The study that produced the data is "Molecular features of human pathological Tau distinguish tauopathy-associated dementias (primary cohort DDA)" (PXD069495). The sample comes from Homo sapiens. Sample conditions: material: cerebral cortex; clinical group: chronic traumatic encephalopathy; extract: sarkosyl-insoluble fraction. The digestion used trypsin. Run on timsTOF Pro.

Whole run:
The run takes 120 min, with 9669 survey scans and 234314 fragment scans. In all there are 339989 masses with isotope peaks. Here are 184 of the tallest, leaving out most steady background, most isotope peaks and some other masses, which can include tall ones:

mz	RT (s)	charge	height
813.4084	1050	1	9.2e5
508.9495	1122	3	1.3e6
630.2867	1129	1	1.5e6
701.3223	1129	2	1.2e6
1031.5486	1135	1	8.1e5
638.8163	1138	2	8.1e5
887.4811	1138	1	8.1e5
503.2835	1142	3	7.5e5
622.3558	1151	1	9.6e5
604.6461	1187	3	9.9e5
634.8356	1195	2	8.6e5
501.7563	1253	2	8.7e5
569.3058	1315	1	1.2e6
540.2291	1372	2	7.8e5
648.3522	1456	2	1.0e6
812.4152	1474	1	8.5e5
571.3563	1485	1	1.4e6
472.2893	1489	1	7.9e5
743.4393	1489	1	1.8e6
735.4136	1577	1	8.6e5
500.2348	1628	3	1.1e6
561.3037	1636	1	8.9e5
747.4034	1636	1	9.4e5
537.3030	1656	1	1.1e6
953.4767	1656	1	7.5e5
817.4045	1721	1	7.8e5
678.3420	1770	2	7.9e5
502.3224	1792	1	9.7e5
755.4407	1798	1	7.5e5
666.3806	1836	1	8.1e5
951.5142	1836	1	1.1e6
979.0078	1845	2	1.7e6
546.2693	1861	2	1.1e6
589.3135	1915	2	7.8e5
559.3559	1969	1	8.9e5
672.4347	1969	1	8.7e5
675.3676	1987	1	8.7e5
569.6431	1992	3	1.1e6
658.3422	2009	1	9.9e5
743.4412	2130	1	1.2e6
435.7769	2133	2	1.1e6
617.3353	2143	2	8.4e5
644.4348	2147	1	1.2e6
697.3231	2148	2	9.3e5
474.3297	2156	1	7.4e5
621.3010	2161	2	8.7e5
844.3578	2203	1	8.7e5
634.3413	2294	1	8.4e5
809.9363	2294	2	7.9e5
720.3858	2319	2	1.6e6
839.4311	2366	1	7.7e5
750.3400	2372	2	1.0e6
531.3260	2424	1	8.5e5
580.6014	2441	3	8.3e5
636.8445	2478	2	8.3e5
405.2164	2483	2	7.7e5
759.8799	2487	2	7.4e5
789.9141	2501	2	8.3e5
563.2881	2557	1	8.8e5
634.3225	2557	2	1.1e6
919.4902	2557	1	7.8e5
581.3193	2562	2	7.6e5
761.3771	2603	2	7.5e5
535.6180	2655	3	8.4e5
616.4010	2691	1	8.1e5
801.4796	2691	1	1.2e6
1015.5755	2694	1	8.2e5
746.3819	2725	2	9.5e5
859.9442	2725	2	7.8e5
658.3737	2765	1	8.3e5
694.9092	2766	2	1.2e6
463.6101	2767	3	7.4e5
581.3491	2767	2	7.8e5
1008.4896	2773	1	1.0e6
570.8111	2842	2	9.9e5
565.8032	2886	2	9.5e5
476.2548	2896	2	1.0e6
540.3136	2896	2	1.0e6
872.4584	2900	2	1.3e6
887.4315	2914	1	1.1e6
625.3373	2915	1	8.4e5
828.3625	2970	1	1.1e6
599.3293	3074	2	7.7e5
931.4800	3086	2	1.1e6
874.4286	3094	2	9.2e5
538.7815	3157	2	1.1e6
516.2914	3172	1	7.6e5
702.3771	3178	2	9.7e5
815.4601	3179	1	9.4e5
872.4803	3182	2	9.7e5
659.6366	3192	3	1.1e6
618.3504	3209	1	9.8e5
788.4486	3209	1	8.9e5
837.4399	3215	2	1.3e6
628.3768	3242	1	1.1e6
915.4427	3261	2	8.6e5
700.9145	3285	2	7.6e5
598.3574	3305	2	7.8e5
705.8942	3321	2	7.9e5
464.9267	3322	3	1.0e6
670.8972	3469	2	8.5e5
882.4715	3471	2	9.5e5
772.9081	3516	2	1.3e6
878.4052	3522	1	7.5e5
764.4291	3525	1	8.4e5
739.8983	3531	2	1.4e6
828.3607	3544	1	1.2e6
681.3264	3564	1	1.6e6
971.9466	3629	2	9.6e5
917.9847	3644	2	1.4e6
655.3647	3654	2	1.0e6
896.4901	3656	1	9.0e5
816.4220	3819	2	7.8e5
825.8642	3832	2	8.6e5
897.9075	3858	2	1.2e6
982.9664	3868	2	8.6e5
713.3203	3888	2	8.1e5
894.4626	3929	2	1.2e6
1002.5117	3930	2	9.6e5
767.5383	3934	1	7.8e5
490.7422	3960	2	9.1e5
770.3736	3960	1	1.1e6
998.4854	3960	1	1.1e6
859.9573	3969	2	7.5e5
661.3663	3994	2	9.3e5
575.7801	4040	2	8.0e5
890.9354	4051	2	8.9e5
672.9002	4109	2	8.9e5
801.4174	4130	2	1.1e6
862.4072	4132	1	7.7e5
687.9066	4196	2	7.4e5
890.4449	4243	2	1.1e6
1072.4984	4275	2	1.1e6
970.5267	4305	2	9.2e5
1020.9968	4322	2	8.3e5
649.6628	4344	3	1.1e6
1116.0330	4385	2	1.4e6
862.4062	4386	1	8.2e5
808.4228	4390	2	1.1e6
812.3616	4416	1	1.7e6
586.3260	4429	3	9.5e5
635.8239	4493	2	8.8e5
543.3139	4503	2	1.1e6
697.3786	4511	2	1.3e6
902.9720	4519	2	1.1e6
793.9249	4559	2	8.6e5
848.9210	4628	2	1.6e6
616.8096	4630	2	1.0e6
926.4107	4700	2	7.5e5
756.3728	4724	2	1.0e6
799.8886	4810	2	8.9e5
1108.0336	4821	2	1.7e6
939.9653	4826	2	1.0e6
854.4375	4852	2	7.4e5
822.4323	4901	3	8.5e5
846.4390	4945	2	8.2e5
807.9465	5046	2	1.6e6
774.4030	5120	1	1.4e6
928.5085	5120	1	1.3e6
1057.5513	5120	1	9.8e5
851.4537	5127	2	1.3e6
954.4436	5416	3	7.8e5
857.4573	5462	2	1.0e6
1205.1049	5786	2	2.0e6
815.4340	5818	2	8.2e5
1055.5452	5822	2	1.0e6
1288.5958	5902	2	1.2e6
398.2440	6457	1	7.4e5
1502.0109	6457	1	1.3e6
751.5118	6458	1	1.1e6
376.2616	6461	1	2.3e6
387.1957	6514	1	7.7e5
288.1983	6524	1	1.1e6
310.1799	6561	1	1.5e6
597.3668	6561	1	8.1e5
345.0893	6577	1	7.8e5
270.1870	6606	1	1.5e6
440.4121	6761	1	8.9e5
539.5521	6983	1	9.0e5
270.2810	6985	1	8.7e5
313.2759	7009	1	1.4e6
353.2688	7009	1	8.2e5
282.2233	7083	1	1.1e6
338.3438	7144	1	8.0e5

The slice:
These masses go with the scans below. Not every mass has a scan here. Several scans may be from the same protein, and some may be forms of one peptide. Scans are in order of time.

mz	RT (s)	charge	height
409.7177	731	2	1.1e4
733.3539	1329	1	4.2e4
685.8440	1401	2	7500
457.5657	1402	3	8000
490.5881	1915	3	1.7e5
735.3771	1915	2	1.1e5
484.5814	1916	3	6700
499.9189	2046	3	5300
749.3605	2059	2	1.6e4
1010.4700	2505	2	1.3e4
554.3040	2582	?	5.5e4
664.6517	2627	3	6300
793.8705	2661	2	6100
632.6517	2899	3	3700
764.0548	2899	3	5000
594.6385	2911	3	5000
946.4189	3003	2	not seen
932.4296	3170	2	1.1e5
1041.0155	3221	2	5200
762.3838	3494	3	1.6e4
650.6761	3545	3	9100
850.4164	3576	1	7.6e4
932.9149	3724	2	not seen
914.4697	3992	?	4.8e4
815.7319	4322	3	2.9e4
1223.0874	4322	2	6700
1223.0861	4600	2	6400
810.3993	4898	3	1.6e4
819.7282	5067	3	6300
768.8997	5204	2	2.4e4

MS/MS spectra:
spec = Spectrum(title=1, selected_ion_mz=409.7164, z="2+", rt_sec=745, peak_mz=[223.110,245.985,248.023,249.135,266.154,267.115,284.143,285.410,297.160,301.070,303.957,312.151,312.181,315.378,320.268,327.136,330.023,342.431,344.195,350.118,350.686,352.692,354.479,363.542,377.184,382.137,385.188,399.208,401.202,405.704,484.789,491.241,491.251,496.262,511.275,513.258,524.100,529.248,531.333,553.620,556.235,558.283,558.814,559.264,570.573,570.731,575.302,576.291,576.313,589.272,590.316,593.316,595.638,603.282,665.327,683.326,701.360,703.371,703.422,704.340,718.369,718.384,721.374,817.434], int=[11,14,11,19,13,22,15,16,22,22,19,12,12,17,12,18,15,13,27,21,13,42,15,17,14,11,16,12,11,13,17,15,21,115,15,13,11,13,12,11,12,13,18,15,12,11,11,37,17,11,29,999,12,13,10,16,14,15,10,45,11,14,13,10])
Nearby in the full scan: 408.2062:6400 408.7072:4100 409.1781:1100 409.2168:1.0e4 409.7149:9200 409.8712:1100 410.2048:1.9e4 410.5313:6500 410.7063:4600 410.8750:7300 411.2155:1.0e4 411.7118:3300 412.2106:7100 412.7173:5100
Interpretation: PQPPSHR (prob. 99%)
Protein: Cytoplasmic dynein 1 heavy chain 1 (DYNC1H1, Q14204)
Ions assigned:
- 312.181: y2+
- 399.208: y3+
- 496.262: y4+
- 593.316: y5+
- 297.160: y5++
- 721.374: y6+
- 575.302: y5-H2O+
- 576.291: y5-NH3+
- 703.371: y6-H2O+
- 704.340: y6-NH3+
- 401.202: precursor-NH3++

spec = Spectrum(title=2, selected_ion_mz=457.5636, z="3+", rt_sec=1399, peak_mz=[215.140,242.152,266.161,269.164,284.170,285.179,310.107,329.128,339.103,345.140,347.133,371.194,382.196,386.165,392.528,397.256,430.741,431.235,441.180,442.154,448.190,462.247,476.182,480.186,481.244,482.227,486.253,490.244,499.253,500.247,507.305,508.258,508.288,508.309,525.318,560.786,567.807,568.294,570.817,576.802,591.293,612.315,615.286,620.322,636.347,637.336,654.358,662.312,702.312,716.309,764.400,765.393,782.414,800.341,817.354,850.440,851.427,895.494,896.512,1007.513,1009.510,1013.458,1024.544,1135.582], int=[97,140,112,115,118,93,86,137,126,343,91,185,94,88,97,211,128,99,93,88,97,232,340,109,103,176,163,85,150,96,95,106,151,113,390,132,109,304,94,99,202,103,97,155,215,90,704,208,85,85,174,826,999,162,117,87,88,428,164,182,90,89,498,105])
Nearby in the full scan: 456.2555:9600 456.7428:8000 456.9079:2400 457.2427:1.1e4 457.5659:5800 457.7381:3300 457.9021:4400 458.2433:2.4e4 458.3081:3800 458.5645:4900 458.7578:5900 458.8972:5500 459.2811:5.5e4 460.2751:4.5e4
Interpretation: MSQEIQEQLHK (prob. 99%)
Protein: Cytoplasmic dynein 1 heavy chain 1 (DYNC1H1, Q14204)
Ions assigned:
- 284.170: y2+
- 397.256: y3+
- 525.318: y4+
- 654.358: y5+
- 782.414: y6+
- 895.494: y7+
- 1024.544: y8+
- 576.802: y9++
- 620.322: y10++
- 347.133: b3+
- 476.182: b4+
- 266.161: y2-H2O+
- 507.305: y4-H2O+
- 508.288: y4-NH3+
- 636.347: y5-H2O+
- 637.336: y5-NH3+
- 764.400: y6-H2O+
- 765.393: y6-NH3+
- 1007.513: y8-NH3+
- 1135.582: y9-NH3+
- 567.807: y9-H2O++
- 568.294: y9-NH3++
- 329.128: b3-H2O+
- 448.190: a4+
- 242.152: internal IQ
- 345.140: internal SQE
- 371.194: internal QEI
- 386.165: internal QEQ
- 499.253: internal QEIQ

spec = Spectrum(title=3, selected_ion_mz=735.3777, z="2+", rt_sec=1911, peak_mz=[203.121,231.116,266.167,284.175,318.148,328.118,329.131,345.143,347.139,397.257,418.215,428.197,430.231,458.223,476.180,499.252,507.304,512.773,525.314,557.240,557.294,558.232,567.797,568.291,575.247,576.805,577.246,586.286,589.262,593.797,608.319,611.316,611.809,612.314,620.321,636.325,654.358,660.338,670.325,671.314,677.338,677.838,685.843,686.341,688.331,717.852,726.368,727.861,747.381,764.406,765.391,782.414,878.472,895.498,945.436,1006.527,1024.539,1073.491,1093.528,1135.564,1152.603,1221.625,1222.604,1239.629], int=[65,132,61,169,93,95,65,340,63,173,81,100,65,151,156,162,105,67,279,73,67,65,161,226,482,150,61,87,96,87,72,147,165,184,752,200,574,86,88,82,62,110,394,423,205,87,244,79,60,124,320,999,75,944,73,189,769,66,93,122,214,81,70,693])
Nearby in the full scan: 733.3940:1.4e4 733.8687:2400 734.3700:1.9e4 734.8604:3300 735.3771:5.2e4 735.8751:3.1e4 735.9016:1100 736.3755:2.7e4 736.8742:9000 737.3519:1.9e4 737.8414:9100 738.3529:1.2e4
Compared with scan 2, this peptide measures about 99.07 Da heavier. The peaks in common include scan 2's y3+, y4+, y5+, y6+, y7+, y8+, y9++ and y10++. Moved by the same mass: that scan's b4+ to 575.247 (b5+ here).
Interpretation: VMSQEIQEQLHK (prob. 99%)
Protein: Cytoplasmic dynein 1 heavy chain 1 (DYNC1H1, Q14204)
Ions assigned:
- 284.175: y2+
- 397.257: y3+
- 525.314: y4+
- 654.358: y5+
- 782.414: y6+
- 895.498: y7+
- 1024.539: y8+
- 512.773: y8++
- 1152.603: y9+
- 576.805: y9++
- 1239.629: y10+
- 620.321: y10++
- 685.843: y11++
- 231.116: b2+
- 318.148: b3+
- 575.247: b5+
- 688.331: b6+
- 945.436: b8+
- 1073.491: b9+
- 507.304: y4-H2O+
- 764.406: y6-H2O+
- 765.391: y6-NH3+
- 878.472: y7-NH3+
- 1006.527: y8-H2O+
- 1135.564: y9-NH3+
- 567.797: y9-H2O++
- 568.291: y9-NH3++
- 1221.625: y10-H2O+
- 1222.604: y10-NH3+
- 611.316: y10-H2O++
- 611.809: y10-NH3++
- 428.197: b4-H2O+
- 557.240: b5-H2O+
- 670.325: b6-H2O+
- 671.314: b6-NH3+
- 203.121: a2+
- 660.338: a6+
- 726.368: precursor-H2O++
- 347.139: internal MSQ
- 458.223: internal SQEI
- 476.180: internal MSQE
- 499.252: internal QEIQ
- 612.314: y10-NH3++ M+1
- 686.341: y11++ M+1

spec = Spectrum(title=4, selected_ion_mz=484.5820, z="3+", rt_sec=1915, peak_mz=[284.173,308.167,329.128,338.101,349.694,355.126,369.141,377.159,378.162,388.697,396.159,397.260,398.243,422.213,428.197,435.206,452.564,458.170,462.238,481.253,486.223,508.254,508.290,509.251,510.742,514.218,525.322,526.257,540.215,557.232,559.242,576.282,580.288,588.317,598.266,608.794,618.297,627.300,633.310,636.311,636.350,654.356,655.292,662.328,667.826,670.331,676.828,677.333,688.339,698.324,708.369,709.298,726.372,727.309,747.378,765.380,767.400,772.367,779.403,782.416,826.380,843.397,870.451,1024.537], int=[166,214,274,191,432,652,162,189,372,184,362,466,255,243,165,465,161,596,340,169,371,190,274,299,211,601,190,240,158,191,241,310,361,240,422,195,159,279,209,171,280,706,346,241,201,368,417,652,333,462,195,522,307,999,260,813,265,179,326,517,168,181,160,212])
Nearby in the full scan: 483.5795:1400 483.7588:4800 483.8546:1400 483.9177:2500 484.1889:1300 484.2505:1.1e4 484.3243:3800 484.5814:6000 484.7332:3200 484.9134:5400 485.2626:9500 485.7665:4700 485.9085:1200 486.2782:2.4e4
Against scan 3, this peptide measures about 18.02 Da lighter. Shared peaks include scan 3's y2+, y3+, y4+, y5+, y6+ and y8+. Moved by the same mass, divided by the ion's charge: scan 3's b5+ to 557.232, b6+ to 670.331, y11++ to 676.828.
Interpretation: VMS[Dehydrated]QEIQEQLHK (prob. 75%) / VMSQE[Dehydrated]IQEQLHK (prob. 15%)
Protein: Cytoplasmic dynein 1 heavy chain 1 (DYNC1H1, Q14204)
Ions assigned (top candidate):
- 284.173: y2+
- 397.260: y3+
- 525.322: y4+
- 654.356: y5+
- 782.416: y6+
- 1024.537: y8+
- 676.828: y11++
- 428.197: b4+
- 557.232: b5+
- 670.331: b6+
- 508.290: y4-NH3+
- 636.350: y5-H2O+
- 765.380: y6-NH3+
- 667.826: y11-H2O++
- 540.215: b5-NH3+
- 726.372: precursor++
- 329.128: internal MS[Dehydrated]Q
- 458.170: internal MS[Dehydrated]QE
- 508.254: internal EQLH
- 677.333: y11++ M+1

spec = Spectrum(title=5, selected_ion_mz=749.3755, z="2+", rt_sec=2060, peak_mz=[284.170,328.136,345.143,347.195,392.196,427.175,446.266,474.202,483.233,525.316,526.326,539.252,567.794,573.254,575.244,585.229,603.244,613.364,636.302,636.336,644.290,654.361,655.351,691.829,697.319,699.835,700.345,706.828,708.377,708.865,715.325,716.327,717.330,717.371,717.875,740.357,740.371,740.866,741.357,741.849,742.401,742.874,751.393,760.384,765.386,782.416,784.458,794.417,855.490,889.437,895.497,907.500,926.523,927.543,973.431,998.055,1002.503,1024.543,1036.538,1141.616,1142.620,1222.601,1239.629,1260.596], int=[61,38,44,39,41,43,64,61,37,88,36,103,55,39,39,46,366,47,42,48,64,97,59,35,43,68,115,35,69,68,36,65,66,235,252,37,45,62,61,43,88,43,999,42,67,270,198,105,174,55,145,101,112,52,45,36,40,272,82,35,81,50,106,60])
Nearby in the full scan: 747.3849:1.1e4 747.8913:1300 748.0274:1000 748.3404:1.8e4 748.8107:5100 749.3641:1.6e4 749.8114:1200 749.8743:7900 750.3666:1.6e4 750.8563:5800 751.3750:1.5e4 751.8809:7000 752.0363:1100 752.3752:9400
Relative to scan 3, this peptide measures about 28.00 Da heavier. The peaks in common include scan 3's y2+, y4+, y5+, y6+, y7+, y8+ and y10+. Moved by the same mass: that scan's b5+ to 603.244, b6+ to 716.327, b8+ to 973.431.
Interpretation: [Formyl]-VMSQEIQEQLHK (prob. 70%)
Protein: Cytoplasmic dynein 1 heavy chain 1 (DYNC1H1, Q14204), if the peptide is right
Ions assigned:
- 284.170: y2+
- 525.316: y4+
- 654.361: y5+
- 782.416: y6+
- 895.497: y7+
- 1024.543: y8+
- 1239.629: y10+
- 474.202: b4+
- 603.244: b5+
- 716.327: b6+
- 973.431: b8+
- 636.336: y5-H2O+
- 765.386: y6-NH3+
- 567.794: y9-H2O++
- 1222.601: y10-NH3+
- 328.136: b3-H2O+
- 585.229: b5-H2O+
- 740.371: precursor-H2O++
- 740.866: precursor-NH3++
- 345.143: internal SQE

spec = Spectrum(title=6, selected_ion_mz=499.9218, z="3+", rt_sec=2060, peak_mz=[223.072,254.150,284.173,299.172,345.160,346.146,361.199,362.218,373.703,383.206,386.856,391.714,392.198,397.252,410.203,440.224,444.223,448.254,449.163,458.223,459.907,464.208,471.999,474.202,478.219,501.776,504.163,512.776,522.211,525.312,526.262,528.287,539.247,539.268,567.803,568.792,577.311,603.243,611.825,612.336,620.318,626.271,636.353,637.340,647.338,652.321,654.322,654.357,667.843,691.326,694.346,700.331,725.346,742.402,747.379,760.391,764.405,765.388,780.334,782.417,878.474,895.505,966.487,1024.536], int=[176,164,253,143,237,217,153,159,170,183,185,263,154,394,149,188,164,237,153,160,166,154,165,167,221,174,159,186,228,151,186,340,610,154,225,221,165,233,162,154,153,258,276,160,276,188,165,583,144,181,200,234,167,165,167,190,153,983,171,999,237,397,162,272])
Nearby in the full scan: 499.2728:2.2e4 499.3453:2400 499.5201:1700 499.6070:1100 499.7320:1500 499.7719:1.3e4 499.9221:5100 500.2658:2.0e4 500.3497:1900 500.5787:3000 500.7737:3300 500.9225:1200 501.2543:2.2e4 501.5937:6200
Relative to scan 3, the neutral mass is about 28.00 Da heavier. Shared peaks include scan 3's y3+, y4+, y5+, y6+, y7+, y8+, y8++ and y10++. Moved by the same mass: that scan's b3+ to 346.146, b5+ to 603.243.
Interpretation: [Formyl]-VMSQEIQEQLHK (prob. 90%)
Protein: Cytoplasmic dynein 1 heavy chain 1 (DYNC1H1, Q14204)
Ions assigned:
- 284.173: y2+
- 397.252: y3+
- 525.312: y4+
- 654.357: y5+
- 782.417: y6+
- 391.714: y6++
- 895.505: y7+
- 448.254: y7++
- 1024.536: y8+
- 512.776: y8++
- 620.318: y10++
- 346.146: b3+
- 474.202: b4+
- 603.243: b5+
- 636.353: y5-H2O+
- 637.340: y5-NH3+
- 764.405: y6-H2O+
- 765.388: y6-NH3+
- 878.474: y7-NH3+
- 567.803: y9-H2O++
- 458.223: internal SQEI

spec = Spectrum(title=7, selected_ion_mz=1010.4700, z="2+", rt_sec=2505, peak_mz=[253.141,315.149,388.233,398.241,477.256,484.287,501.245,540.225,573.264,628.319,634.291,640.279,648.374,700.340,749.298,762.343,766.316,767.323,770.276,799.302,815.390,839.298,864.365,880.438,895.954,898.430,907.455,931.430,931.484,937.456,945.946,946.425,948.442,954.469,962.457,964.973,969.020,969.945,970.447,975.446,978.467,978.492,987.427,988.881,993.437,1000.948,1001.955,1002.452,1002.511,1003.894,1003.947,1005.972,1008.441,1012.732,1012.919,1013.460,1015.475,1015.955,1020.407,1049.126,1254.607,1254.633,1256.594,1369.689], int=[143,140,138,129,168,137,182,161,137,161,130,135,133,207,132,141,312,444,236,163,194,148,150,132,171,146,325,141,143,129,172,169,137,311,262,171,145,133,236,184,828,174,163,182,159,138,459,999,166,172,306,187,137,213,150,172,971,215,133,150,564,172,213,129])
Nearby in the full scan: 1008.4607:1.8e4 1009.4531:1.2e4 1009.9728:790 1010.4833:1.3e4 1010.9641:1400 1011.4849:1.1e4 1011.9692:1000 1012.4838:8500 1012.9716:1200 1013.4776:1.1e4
Interpretation: not identified

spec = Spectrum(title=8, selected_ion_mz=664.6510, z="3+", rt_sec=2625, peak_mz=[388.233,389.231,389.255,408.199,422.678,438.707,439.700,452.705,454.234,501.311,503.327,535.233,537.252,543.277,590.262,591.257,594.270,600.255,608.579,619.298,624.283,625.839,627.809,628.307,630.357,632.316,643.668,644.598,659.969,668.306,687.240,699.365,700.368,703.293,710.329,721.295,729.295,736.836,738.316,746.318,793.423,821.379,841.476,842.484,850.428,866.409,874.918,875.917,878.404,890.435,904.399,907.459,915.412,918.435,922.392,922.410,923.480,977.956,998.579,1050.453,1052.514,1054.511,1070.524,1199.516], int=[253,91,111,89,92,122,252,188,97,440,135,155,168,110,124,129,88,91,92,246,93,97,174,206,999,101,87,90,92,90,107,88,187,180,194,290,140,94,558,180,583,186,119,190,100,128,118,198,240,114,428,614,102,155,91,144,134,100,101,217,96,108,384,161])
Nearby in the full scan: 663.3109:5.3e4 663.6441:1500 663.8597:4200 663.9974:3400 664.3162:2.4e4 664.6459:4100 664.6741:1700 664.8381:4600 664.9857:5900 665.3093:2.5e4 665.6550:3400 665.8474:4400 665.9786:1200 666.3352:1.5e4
Interpretation: KNYMSNPSYNYEIVNR (prob. 99%)
Protein: Cytoplasmic dynein 1 heavy chain 1 (DYNC1H1, Q14204)
Ions assigned:
- 388.233: y3+
- 501.311: y4+
- 630.357: y5+
- 793.423: y6+
- 907.459: y7+
- 454.234: y7++
- 1070.524: y8+
- 627.809: y10++
- 537.252: b4+
- 624.283: b5+
- 738.316: b6+
- 922.410: b8+
- 1199.516: b10+
- 600.255: b10++
- 746.318: b12++
- 890.435: y7-NH3+
- 1052.514: y8-H2O+
- 619.298: y10-NH3++
- 866.409: y14-H2O++
- 721.295: b6-NH3+
- 904.399: b8-H2O+
- 452.705: b8-H2O++
- 591.257: b10-H2O++
- 710.329: a6+
- 628.307: y10++ M+1
Apparently also in the isolation window: KIPGISSTGVGDGGNELGM[Oxidation]GK (3+, m/z 664.01): y8+ 821.379, b9+ 841.476, y9+ 878.404, y11+ 1050.453

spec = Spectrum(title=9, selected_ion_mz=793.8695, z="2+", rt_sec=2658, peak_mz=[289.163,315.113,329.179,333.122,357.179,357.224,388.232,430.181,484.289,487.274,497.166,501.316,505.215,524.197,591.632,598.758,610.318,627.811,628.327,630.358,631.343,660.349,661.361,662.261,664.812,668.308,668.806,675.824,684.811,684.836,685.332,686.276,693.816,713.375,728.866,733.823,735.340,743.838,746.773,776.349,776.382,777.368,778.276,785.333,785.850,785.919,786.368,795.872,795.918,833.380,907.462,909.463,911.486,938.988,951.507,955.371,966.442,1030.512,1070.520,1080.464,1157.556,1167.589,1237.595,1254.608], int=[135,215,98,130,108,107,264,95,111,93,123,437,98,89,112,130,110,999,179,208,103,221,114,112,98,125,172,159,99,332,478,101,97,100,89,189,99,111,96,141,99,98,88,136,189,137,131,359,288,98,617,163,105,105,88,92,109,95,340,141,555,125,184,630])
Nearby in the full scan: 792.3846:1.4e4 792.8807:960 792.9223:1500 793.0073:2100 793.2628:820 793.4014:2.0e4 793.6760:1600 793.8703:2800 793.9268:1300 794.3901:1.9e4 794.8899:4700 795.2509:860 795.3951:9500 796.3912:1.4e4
Against scan 8, the neutral mass is about 405.21 Da lighter. Shared peaks include that scan's y3+, y4+, y5+, y7+, y8+ and y10++.
Interpretation: MSNPSYNYEIVNR (prob. 99%)
Protein: Cytoplasmic dynein 1 heavy chain 1 (DYNC1H1, Q14204)
Ions assigned:
- 289.163: y2+
- 388.232: y3+
- 501.316: y4+
- 630.358: y5+
- 907.462: y7+
- 1070.520: y8+
- 1157.556: y9+
- 1254.608: y10+
- 627.811: y10++
- 684.836: y11++
- 333.122: b3+
- 430.181: b4+
- 484.289: y4-NH3+
- 776.382: y6-NH3+
- 1237.595: y10-NH3+
- 675.824: y11-H2O++
- 315.113: b3-H2O+
- 662.261: b6-H2O+
- 685.332: y11++ M+1

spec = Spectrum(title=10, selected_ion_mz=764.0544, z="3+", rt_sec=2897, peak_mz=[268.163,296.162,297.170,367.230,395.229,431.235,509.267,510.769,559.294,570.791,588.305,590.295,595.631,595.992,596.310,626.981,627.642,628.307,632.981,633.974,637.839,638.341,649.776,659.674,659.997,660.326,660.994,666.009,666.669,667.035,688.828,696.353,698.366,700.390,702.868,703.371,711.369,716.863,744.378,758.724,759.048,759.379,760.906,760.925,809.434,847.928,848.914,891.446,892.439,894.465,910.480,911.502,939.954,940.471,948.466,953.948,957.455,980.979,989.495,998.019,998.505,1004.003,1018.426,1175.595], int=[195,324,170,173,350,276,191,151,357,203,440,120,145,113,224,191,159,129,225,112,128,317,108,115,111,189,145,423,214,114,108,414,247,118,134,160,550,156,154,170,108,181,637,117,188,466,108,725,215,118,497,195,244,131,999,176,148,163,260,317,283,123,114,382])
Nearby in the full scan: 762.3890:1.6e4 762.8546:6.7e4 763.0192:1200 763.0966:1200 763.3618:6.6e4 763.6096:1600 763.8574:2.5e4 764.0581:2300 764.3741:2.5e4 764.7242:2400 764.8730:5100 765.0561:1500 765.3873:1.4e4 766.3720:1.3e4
Interpretation: [Glu->pyro-Glu]-EAIVNSC[Propionamide]VFVHQTLHQANAR (prob. 75%)
Protein: Cytoplasmic dynein 1 heavy chain 1 (DYNC1H1, Q14204), if the peptide is right
Ions assigned:
- 431.235: y4+
- 559.294: y5+
- 696.353: y6+
- 809.434: y7+
- 910.480: y8+
- 1175.595: y10+
- 588.305: y10++
- 637.839: y11++
- 711.369: y12++
- 760.906: y13++
- 847.928: y14++
- 891.446: y15++
- 948.466: y16++
- 296.162: b3+
- 395.229: b4+
- 509.267: b5+
- 596.310: b6+
- 510.769: y9-H2O++
- 702.868: y12-NH3++
- 939.954: y16-NH3++
- 989.495: y17-NH3++
- 268.163: a3+
- 367.230: a4+
- 703.371: y12-NH3++ M+1

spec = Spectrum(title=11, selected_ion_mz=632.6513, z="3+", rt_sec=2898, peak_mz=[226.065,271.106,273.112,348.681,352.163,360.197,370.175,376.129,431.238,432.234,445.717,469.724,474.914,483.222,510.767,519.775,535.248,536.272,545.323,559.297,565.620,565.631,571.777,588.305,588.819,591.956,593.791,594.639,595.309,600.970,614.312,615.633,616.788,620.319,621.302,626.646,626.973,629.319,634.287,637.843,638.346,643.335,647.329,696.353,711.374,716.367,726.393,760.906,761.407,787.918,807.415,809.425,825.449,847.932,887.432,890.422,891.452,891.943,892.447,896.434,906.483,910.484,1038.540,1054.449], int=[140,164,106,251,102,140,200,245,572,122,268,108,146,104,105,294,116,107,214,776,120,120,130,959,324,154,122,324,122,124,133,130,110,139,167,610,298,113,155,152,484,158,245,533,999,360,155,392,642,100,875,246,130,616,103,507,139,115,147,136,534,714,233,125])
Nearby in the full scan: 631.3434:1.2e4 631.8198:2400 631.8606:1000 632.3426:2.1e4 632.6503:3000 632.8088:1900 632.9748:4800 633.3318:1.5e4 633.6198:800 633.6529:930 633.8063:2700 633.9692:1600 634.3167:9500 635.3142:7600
Interpretation: NSC[Propionamide]VFVHQTLHQANAR (prob. 99%)
Protein: Cytoplasmic dynein 1 heavy chain 1 (DYNC1H1, Q14204)
Ions assigned:
- 360.197: y3+
- 431.238: y4+
- 559.297: y5+
- 696.353: y6+
- 348.681: y6++
- 910.484: y8+
- 1038.540: y9+
- 519.775: y9++
- 588.305: y10++
- 637.843: y11++
- 711.374: y12++
- 760.906: y13++
- 847.932: y14++
- 565.620: y14+++
- 891.452: y15++
- 376.129: b3+
- 510.767: y9-H2O++
- 629.319: y11-NH3++
- 535.248: b9-H2O++
- 626.646: precursor-H2O+++
- 626.973: precursor-NH3+++
- 761.407: y13++ M+1

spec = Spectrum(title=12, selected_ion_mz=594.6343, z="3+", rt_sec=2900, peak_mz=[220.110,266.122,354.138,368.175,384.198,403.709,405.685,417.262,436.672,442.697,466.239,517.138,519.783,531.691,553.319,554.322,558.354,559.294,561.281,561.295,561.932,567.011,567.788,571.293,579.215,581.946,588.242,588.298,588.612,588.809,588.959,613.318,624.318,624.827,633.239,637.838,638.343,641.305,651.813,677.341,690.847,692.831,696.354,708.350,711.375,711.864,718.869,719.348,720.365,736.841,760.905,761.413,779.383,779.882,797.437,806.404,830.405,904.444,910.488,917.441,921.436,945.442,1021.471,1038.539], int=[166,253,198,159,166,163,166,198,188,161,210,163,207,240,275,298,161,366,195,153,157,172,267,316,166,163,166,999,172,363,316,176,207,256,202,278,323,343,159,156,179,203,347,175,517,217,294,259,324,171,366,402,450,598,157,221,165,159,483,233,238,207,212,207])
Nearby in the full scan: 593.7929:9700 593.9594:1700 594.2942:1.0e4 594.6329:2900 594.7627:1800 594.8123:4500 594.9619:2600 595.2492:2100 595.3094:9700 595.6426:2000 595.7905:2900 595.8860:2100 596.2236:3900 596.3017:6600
Compared with scan 11, the neutral mass is about 114.05 Da lighter. Shared peaks include that scan's y6+, y8+, y9+, y9++, y10++, y11++, y12++ and y13++.
Interpretation: SC[Propionamide]VFVHQTLHQANAR (prob. 99%)
Protein: Cytoplasmic dynein 1 heavy chain 1 (DYNC1H1, Q14204)
Ions assigned:
- 559.294: y5+
- 696.354: y6+
- 910.488: y8+
- 1038.539: y9+
- 519.783: y9++
- 588.298: y10++
- 637.838: y11++
- 711.375: y12++
- 760.905: y13++
- 711.864: b12++
- 588.959: precursor-NH3+++
- 466.239: internal VHQT
- 638.343: y11++ M+1
- 761.413: y13++ M+1

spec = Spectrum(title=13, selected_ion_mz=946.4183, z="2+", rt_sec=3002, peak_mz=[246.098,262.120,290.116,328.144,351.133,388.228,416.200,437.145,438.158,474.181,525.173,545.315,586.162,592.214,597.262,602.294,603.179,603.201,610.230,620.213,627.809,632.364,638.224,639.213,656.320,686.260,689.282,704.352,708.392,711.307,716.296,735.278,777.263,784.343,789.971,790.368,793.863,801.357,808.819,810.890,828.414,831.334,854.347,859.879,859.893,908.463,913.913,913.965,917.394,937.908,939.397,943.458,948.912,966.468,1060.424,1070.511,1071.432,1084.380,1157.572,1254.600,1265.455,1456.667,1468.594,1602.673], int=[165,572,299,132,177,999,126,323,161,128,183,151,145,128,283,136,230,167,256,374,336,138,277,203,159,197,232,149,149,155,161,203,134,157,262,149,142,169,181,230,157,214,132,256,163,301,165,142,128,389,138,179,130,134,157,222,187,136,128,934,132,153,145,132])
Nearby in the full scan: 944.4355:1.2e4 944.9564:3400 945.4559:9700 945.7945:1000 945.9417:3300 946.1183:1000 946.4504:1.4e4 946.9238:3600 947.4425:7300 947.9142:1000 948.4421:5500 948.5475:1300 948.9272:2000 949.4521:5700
Interpretation: [Formyl]-NYMSNPSYNYEIVNR (prob. 35%)
Protein: Cytoplasmic dynein 1 heavy chain 1 (DYNC1H1, Q14204), if the peptide is right
Ions assigned:
- 388.228: y3+
- 1070.511: y8+
- 1157.572: y9+
- 1254.600: y10+
- 627.809: y10++
- 793.863: y13++
- 437.145: b3+
- 638.224: b5+
- 735.278: b6+
- 620.213: b5-H2O+
- 610.230: a5+
- 937.908: precursor-NH3++

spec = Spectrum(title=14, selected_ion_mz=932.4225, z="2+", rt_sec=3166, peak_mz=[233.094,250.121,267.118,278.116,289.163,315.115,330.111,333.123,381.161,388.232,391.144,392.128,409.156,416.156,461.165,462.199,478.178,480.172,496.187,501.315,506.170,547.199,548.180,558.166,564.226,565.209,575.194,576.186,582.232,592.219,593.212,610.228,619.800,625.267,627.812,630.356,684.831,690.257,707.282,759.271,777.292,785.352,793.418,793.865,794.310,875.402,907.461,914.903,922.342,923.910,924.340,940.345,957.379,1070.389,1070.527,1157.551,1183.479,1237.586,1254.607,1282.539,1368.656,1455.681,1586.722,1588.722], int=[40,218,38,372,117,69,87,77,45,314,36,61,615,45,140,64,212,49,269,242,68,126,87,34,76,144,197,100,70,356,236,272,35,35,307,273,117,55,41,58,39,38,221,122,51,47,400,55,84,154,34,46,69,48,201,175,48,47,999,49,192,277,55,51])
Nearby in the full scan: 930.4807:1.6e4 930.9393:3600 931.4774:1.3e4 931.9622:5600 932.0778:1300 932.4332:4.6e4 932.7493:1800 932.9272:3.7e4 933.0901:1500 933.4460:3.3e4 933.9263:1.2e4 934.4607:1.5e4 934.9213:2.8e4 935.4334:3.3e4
Against scan 8, the neutral mass is about 128.10 Da lighter. The peaks in common include that scan's y3+, y4+, y5+, y6+, y7+, y8+ and y10++. Shifted by that mass: that scan's b4+ to 409.156 (b3+ here), b5+ to 496.187 (b4+ here), b6+ to 610.228 (b5+ here), b8+ to 794.310 (b7+ here).
Interpretation: NYMSNPSYNYEIVNR (prob. 99%)
Protein: Cytoplasmic dynein 1 heavy chain 1 (DYNC1H1, Q14204)
Ions assigned:
- 289.163: y2+
- 388.232: y3+
- 501.315: y4+
- 630.356: y5+
- 793.418: y6+
- 907.461: y7+
- 1070.527: y8+
- 1157.551: y9+
- 1254.607: y10+
- 627.812: y10++
- 1368.656: y11+
- 684.831: y11++
- 1455.681: y12+
- 1586.722: y13+
- 793.865: y13++
- 875.402: y14++
- 278.116: b2+
- 409.156: b3+
- 496.187: b4+
- 610.228: b5+
- 707.282: b6+
- 794.310: b7+
- 957.379: b8+
- 1237.586: y10-NH3+
- 785.352: y13-NH3++
- 391.144: b3-H2O+
- 392.128: b3-NH3+
- 478.178: b4-H2O+
- 592.219: b5-H2O+
- 593.212: b5-NH3+
- 690.257: b6-NH3+
- 777.292: b7-NH3+
- 940.345: b8-NH3+
- 250.121: a2+
- 381.161: a3+
- 582.232: a5+
- 923.910: precursor-NH3++
- 315.115: internal MSN-H2O
- 333.123: internal MSN
- 462.199: internal NPSY

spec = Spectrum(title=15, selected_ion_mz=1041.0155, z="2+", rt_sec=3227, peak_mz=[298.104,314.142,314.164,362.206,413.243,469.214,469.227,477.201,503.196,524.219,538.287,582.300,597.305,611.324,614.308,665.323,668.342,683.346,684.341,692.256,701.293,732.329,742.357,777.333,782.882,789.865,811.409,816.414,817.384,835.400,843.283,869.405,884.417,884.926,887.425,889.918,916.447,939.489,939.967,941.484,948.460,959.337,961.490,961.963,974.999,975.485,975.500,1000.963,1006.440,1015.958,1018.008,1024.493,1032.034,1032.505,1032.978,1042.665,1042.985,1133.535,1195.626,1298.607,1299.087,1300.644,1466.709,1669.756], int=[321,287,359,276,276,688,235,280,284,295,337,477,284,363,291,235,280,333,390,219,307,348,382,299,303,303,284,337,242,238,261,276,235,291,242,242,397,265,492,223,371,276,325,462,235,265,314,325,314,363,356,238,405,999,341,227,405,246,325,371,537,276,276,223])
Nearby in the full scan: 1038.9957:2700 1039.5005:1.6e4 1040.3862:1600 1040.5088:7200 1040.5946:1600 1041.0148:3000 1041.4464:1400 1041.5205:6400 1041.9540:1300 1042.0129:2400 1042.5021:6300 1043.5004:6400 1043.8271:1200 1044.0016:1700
Interpretation: EAIVNSC[Propionamide]VFVHQTLHQAN (prob. 99%)
Protein: Cytoplasmic dynein 1 heavy chain 1 (DYNC1H1, Q14204)
Ions assigned:
- 469.214: y4+
- 582.300: y5+
- 683.346: y6+
- 811.409: y7+
- 948.460: y8+
- 884.417: y15++
- 413.243: b4+
- 614.308: b6+
- 887.425: b8+
- 939.489: b16++
- 974.999: b17++
- 869.405: b8-H2O+
- 1032.505: precursor-NH3++
- 884.926: y15++ M+1
- 975.500: b17++ M+1

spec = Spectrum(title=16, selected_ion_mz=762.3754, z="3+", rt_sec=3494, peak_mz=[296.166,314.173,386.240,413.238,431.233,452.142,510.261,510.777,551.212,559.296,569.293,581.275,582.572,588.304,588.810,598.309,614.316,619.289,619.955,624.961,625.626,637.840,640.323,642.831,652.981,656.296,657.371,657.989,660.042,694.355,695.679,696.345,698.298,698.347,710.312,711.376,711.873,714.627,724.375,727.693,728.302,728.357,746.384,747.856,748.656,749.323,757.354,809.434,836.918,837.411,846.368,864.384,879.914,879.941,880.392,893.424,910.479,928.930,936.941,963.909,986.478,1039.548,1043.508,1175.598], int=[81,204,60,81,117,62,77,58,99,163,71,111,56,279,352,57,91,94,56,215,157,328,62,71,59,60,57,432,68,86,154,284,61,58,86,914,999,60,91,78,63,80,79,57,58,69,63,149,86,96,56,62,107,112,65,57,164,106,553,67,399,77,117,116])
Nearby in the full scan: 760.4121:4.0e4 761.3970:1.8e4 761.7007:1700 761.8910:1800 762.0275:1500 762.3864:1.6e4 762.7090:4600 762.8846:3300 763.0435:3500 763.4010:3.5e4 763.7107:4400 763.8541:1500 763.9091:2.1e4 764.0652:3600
Compared with scan 15, the neutral mass is about 204.09 Da heavier. Shared peaks include that scan's b4+ and b6+. Moved by the same mass, divided by the ion's charge: scan 15's y15++ to 986.478 (y17++ here).
Interpretation: EAIVNSC[Trioxidation]VFVHQTLHQANAR (prob. 85%)
Protein: Cytoplasmic dynein 1 heavy chain 1 (DYNC1H1, Q14204)
Ions assigned:
- 431.233: y4+
- 559.296: y5+
- 696.345: y6+
- 809.434: y7+
- 910.479: y8+
- 1175.598: y10+
- 588.304: y10++
- 637.840: y11++
- 711.376: y12++
- 879.914: y15++
- 936.941: y16++
- 986.478: y17++
- 657.989: y17+++
- 695.679: y18+++
- 314.173: b3+
- 413.238: b4+
- 614.316: b6+
- 864.384: b8+
- 510.777: y9-H2O++
- 296.166: b3-H2O+
- 510.261: b5-NH3+
- 846.368: b8-H2O+
- 452.142: internal VNSC[Trioxidation]
- 588.810: y10++ M+1
- 711.873: y12++ M+1

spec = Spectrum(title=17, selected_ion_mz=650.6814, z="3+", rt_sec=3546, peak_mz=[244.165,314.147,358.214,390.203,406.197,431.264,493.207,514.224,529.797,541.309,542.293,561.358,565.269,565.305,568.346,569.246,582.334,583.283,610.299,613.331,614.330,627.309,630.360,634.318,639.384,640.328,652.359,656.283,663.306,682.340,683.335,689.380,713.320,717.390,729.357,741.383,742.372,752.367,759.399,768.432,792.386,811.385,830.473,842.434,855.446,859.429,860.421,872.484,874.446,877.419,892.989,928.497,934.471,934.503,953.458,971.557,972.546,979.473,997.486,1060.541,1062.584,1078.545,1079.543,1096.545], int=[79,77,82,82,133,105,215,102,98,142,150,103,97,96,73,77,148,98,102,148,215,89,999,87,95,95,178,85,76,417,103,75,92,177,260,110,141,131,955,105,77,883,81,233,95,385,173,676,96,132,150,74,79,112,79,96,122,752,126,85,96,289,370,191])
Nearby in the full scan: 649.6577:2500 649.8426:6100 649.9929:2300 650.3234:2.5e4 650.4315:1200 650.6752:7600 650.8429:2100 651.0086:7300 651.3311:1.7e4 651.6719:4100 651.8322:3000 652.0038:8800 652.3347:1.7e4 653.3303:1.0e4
Interpretation: [Glu->pyro-Glu]-EDLDKVEPAVIEAQNAVK (prob. 35%)
Protein: Cytoplasmic dynein 1 heavy chain 1 (DYNC1H1, Q14204), if the peptide is right
Ions assigned:
- 431.264: y4+
- 630.360: y6+
- 759.399: y7+
- 872.484: y8+
- 971.557: y9+
- 583.283: b5+
- 682.340: b6+
- 811.385: b7+
- 406.197: b7++
- 979.473: b9+
- 1078.545: b10+
- 542.293: y5-NH3+
- 613.331: y6-NH3+
- 741.383: y7-H2O+
- 742.372: y7-NH3+
- 855.446: y8-NH3+
- 565.269: b5-H2O+
- 1060.541: b10-H2O+
- 314.147: internal AQN
- 1079.543: b10+ M+1

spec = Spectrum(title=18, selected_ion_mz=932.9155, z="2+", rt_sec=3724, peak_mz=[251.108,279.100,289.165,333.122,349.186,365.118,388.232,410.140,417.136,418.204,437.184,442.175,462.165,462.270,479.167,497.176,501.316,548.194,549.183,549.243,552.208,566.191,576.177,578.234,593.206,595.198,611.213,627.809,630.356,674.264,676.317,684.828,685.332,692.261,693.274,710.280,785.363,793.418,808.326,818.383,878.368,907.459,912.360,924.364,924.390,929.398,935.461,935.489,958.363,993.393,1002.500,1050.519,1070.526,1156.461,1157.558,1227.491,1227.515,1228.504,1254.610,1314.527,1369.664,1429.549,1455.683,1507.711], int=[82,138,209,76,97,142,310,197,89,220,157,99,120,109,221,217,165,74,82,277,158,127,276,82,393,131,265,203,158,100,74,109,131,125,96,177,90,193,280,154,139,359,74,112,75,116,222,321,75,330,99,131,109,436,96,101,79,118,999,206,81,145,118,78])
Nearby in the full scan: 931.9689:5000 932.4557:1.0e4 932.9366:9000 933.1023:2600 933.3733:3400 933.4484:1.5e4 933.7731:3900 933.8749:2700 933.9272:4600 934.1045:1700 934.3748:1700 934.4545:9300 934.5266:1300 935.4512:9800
Relative to scan 14, the neutral mass is about 0.99 Da heavier. Shared peaks include that scan's y6+, y7+, y8+, y9+, y10+, y10++, y11++ and y12+. Moved by the same mass: that scan's b2+ to 279.100, b3+ to 410.140, b4+ to 497.176, b5+ to 611.213, b8+ to 958.363.
Interpretation: N[Deamidated]YMSNPSYNYEIVNR (prob. 99%)
Protein: Cytoplasmic dynein 1 heavy chain 1 (DYNC1H1, Q14204)
Ions assigned:
- 289.165: y2+
- 388.232: y3+
- 501.316: y4+
- 630.356: y5+
- 793.418: y6+
- 907.459: y7+
- 1070.526: y8+
- 1157.558: y9+
- 1254.610: y10+
- 627.809: y10++
- 684.828: y11++
- 1455.683: y12+
- 279.100: b2+
- 410.140: b3+
- 497.176: b4+
- 611.213: b5+
- 958.363: b8+
- 676.317: y11-NH3++
- 785.363: y13-NH3++
- 479.167: b4-H2O+
- 593.206: b5-H2O+
- 924.390: precursor-NH3++
- 333.122: internal MSN
- 685.332: y11++ M+1

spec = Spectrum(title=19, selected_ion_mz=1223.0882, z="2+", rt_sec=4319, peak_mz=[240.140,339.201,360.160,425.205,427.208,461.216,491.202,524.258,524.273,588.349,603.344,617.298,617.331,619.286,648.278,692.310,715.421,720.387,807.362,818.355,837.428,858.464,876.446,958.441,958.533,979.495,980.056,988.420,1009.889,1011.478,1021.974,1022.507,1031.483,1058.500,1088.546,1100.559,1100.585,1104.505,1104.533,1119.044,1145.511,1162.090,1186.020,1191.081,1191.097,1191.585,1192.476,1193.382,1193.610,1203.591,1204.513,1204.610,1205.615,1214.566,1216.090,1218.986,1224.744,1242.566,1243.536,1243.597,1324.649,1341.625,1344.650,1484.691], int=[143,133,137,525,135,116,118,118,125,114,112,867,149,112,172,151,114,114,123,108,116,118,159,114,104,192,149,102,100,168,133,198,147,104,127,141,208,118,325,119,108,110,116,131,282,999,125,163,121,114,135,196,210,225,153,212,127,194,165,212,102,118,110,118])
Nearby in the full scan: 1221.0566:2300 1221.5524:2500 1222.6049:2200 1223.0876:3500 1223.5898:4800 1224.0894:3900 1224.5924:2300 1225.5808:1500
Interpretation: MDLEKPNYIVPDYM[Oxidation]PVVYDK (prob. 90%)
Protein: Cytoplasmic dynein 1 heavy chain 1 (DYNC1H1, Q14204)
Ions assigned:
- 425.205: y3+
- 524.273: y4+
- 720.387: y6+
- 1145.511: y9+
- 1242.566: y10+
- 1341.625: y11+
- 360.160: b3+
- 617.298: b5+
- 1104.533: b9+
- 1203.591: b10+
- 1191.081: precursor-CH4SO++
- 1214.566: precursor-NH3++

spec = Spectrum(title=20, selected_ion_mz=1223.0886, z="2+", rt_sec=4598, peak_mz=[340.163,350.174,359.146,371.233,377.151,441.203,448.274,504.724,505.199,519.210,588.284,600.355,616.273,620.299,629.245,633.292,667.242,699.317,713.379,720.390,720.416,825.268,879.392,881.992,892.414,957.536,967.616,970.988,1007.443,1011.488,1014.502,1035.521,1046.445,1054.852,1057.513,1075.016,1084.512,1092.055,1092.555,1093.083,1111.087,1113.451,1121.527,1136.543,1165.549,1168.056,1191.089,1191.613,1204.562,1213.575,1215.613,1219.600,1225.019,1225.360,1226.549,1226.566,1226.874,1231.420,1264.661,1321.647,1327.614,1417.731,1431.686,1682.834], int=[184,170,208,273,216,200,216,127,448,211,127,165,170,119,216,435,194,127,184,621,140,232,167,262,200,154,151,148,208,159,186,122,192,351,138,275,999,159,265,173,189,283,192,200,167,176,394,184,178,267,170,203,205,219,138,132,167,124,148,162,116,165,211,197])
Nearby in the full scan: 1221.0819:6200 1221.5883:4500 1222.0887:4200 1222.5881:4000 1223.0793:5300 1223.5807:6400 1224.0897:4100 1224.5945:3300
Interpretation: M[Oxidation]DLEKPNYIVPDYMPVVYDK (prob. 90%)
Protein: Cytoplasmic dynein 1 heavy chain 1 (DYNC1H1, Q14204)
Ions assigned:
- 720.390: y6+
- 1014.502: y8+
- 1226.566: y10+
- 970.988: y16++
- 1035.521: y17++
- 1092.055: y18++
- 505.199: b4+
- 633.292: b5+
- 1007.443: b8+
- 1219.600: b10+
- 1431.686: b12+
- 616.273: b5-NH3+
- 1191.613: a10+
- 1191.089: precursor-CH4SO++
- 1092.555: y18++ M+1

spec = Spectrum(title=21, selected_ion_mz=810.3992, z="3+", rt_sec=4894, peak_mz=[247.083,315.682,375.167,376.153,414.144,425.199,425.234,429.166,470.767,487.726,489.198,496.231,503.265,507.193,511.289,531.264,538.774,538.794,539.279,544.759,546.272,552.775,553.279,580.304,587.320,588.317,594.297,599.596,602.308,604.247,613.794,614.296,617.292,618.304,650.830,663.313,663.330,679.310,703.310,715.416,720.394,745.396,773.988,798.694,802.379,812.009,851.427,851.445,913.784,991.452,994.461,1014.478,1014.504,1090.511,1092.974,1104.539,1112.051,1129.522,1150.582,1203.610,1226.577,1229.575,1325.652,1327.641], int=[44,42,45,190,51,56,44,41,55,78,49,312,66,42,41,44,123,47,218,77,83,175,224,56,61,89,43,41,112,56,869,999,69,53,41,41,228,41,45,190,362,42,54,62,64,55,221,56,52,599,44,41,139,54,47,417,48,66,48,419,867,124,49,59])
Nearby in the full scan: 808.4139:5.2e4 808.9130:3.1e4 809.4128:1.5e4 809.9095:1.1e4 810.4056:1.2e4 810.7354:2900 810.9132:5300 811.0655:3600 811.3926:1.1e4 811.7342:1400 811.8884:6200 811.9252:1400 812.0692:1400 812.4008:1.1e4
Relative to scan 19, the neutral mass is about 15.99 Da lighter. Recurring here: scan 19's b5+, b9+, b10+, y3+ and y6+. Shifted by that mass: scan 19's y9+ to 1129.522, y10+ to 1226.577, y11+ to 1325.652.
Interpretation: MDLEKPNYIVPDYMPVVYDK (prob. 99%)
Protein: Cytoplasmic dynein 1 heavy chain 1 (DYNC1H1, Q14204)
Ions assigned:
- 425.199: y3+
- 720.394: y6+
- 851.427: y7+
- 1014.504: y8+
- 1129.522: y9+
- 1226.577: y10+
- 613.794: y10++
- 1325.652: y11+
- 663.330: y11++
- 489.198: b4+
- 617.292: b5+
- 991.452: b8+
- 496.231: b8++
- 1104.539: b9+
- 552.775: b9++
- 1203.610: b10+
- 602.308: b10++
- 650.830: b11++
- 487.726: b8-NH3++
- 994.461: b17-NH3++
- 375.167: internal PNY
- 376.153: internal PDY
- 503.265: internal KPNY
- 507.193: internal PDYM
- 587.320: internal PNYIV
- 604.247: internal PDYMP
- 703.310: internal PDYMPV
- 553.279: b9++ M+1
- 614.296: y10++ M+1

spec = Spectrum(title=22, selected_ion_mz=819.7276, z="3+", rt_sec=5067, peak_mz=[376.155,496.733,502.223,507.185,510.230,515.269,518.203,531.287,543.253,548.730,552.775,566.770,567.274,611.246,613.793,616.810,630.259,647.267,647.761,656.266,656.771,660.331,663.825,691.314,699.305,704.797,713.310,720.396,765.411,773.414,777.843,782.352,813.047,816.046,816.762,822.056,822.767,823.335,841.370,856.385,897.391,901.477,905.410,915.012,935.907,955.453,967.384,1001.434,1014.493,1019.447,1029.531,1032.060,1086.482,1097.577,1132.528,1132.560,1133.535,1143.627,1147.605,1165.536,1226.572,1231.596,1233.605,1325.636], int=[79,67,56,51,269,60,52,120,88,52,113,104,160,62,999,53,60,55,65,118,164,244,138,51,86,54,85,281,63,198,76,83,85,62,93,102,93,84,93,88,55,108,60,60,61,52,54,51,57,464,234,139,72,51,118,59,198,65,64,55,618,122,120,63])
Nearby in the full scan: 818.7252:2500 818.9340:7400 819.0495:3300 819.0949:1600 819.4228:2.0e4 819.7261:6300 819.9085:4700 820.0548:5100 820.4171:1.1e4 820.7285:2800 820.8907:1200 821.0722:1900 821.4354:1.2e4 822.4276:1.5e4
Interpretation: [Formyl]-MDLEKPNYIVPDYMPVVYDK (prob. 30%)
Protein: Cytoplasmic dynein 1 heavy chain 1 (DYNC1H1, Q14204), if the peptide is right
Ions assigned:
- 720.396: y6+
- 1014.493: y8+
- 1226.572: y10+
- 613.793: y10++
- 1325.636: y11+
- 856.385: b7+
- 1019.447: b8+
- 510.230: b8++
- 1132.528: b9+
- 566.770: b9++
- 1231.596: b10+
- 1001.434: b8-H2O+

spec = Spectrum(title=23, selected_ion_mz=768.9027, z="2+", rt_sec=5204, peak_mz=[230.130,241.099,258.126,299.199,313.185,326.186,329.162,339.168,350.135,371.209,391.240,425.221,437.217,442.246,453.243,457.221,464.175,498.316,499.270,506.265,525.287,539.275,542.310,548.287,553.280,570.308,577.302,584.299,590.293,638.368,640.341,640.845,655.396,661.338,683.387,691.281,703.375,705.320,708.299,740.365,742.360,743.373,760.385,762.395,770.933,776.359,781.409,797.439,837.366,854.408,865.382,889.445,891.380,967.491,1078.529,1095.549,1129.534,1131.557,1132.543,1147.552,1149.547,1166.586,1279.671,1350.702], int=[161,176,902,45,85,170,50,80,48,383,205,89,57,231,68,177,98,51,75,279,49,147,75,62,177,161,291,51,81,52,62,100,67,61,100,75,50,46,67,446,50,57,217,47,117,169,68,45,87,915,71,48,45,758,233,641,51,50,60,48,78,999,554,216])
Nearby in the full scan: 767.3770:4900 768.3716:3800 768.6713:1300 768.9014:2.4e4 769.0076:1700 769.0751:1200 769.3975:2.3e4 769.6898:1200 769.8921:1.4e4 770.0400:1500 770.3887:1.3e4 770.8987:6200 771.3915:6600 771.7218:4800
Interpretation: WAIAQLNYADMLK (prob. 99%)
Protein: Cytoplasmic dynein 1 heavy chain 1 (DYNC1H1, Q14204)
Ions assigned:
- 391.240: y3+
- 506.265: y4+
- 577.302: y5+
- 740.365: y6+
- 854.408: y7+
- 967.491: y8+
- 1095.549: y9+
- 548.287: y9++
- 1166.586: y10+
- 1279.671: y11+
- 640.341: y11++
- 1350.702: y12+
- 258.126: b2+
- 371.209: b3+
- 442.246: b4+
- 570.308: b5+
- 683.387: b6+
- 797.439: b7+
- 1078.529: y9-NH3+
- 539.275: y9-H2O++
- 1149.547: y10-NH3+
- 553.280: b5-NH3+
- 1129.534: b10-NH3+
- 230.130: a2+
- 542.310: a5+
- 655.396: a6+
- 760.385: precursor-NH3++
- 313.185: internal IAQ
- 350.135: internal YAD
- 464.175: internal NYAD

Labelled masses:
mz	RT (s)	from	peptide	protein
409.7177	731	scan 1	PQPPSHR	DYNC1H1
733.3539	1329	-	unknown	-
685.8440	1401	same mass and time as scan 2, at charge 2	MSQEIQEQLHK	DYNC1H1
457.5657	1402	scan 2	MSQEIQEQLHK	DYNC1H1
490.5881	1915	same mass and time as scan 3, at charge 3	VMSQEIQEQLHK	DYNC1H1
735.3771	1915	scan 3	VMSQEIQEQLHK	DYNC1H1
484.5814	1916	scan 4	VMS[Dehydrated]QEIQEQLHK (site uncertain)	DYNC1H1
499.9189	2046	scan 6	[Formyl]-VMSQEIQEQLHK	DYNC1H1
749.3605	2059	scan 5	[Formyl]-VMSQEIQEQLHK (uncertain)	DYNC1H1, if the peptide is right
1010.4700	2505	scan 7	unknown	-
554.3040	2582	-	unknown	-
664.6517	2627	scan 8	KNYMSNPSYNYEIVNR	DYNC1H1
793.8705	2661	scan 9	MSNPSYNYEIVNR	DYNC1H1
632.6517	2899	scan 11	NSC[Propionamide]VFVHQTLHQANAR	DYNC1H1
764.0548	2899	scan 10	[Glu->pyro-Glu]-EAIVNSC[Propionamide]VFVHQTLHQANAR (uncertain)	DYNC1H1, if the peptide is right
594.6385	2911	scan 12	SC[Propionamide]VFVHQTLHQANAR	DYNC1H1
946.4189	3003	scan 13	[Formyl]-NYMSNPSYNYEIVNR (only a guess)	DYNC1H1, if the peptide is right
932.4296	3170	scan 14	NYMSNPSYNYEIVNR	DYNC1H1
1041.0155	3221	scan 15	EAIVNSC[Propionamide]VFVHQTLHQAN	DYNC1H1
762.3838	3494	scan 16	EAIVNSC[Trioxidation]VFVHQTLHQANAR	DYNC1H1
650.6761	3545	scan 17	[Glu->pyro-Glu]-EDLDKVEPAVIEAQNAVK (only a guess)	DYNC1H1, if the peptide is right
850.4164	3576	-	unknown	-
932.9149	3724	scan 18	N[Deamidated]YMSNPSYNYEIVNR	DYNC1H1
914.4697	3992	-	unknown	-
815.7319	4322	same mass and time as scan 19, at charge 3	MDLEKPNYIVPDYM[Oxidation]PVVYDK	DYNC1H1
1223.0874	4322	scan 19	MDLEKPNYIVPDYM[Oxidation]PVVYDK	DYNC1H1
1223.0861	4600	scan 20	M[Oxidation]DLEKPNYIVPDYMPVVYDK	DYNC1H1
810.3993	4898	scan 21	MDLEKPNYIVPDYMPVVYDK	DYNC1H1
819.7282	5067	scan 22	[Formyl]-MDLEKPNYIVPDYMPVVYDK (only a guess)	DYNC1H1, if the peptide is right
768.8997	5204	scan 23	WAIAQLNYADMLK	DYNC1H1

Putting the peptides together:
- Scans 1, 2, 3, 4, 6, 8, 9, 11, 12, 14, 15, 16, 18, 19, 20, 21 and 23: 12 peptides of Cytoplasmic dynein 1 heavy chain 1 (DYNC1H1, Q14204). These scans cover residues 3113-3132, 3134-3160, 3255-3266, 3369-3384 and 3395-3407 of its 4646 residues. Scans 5, 10, 13, 17 and 22 may belong here too.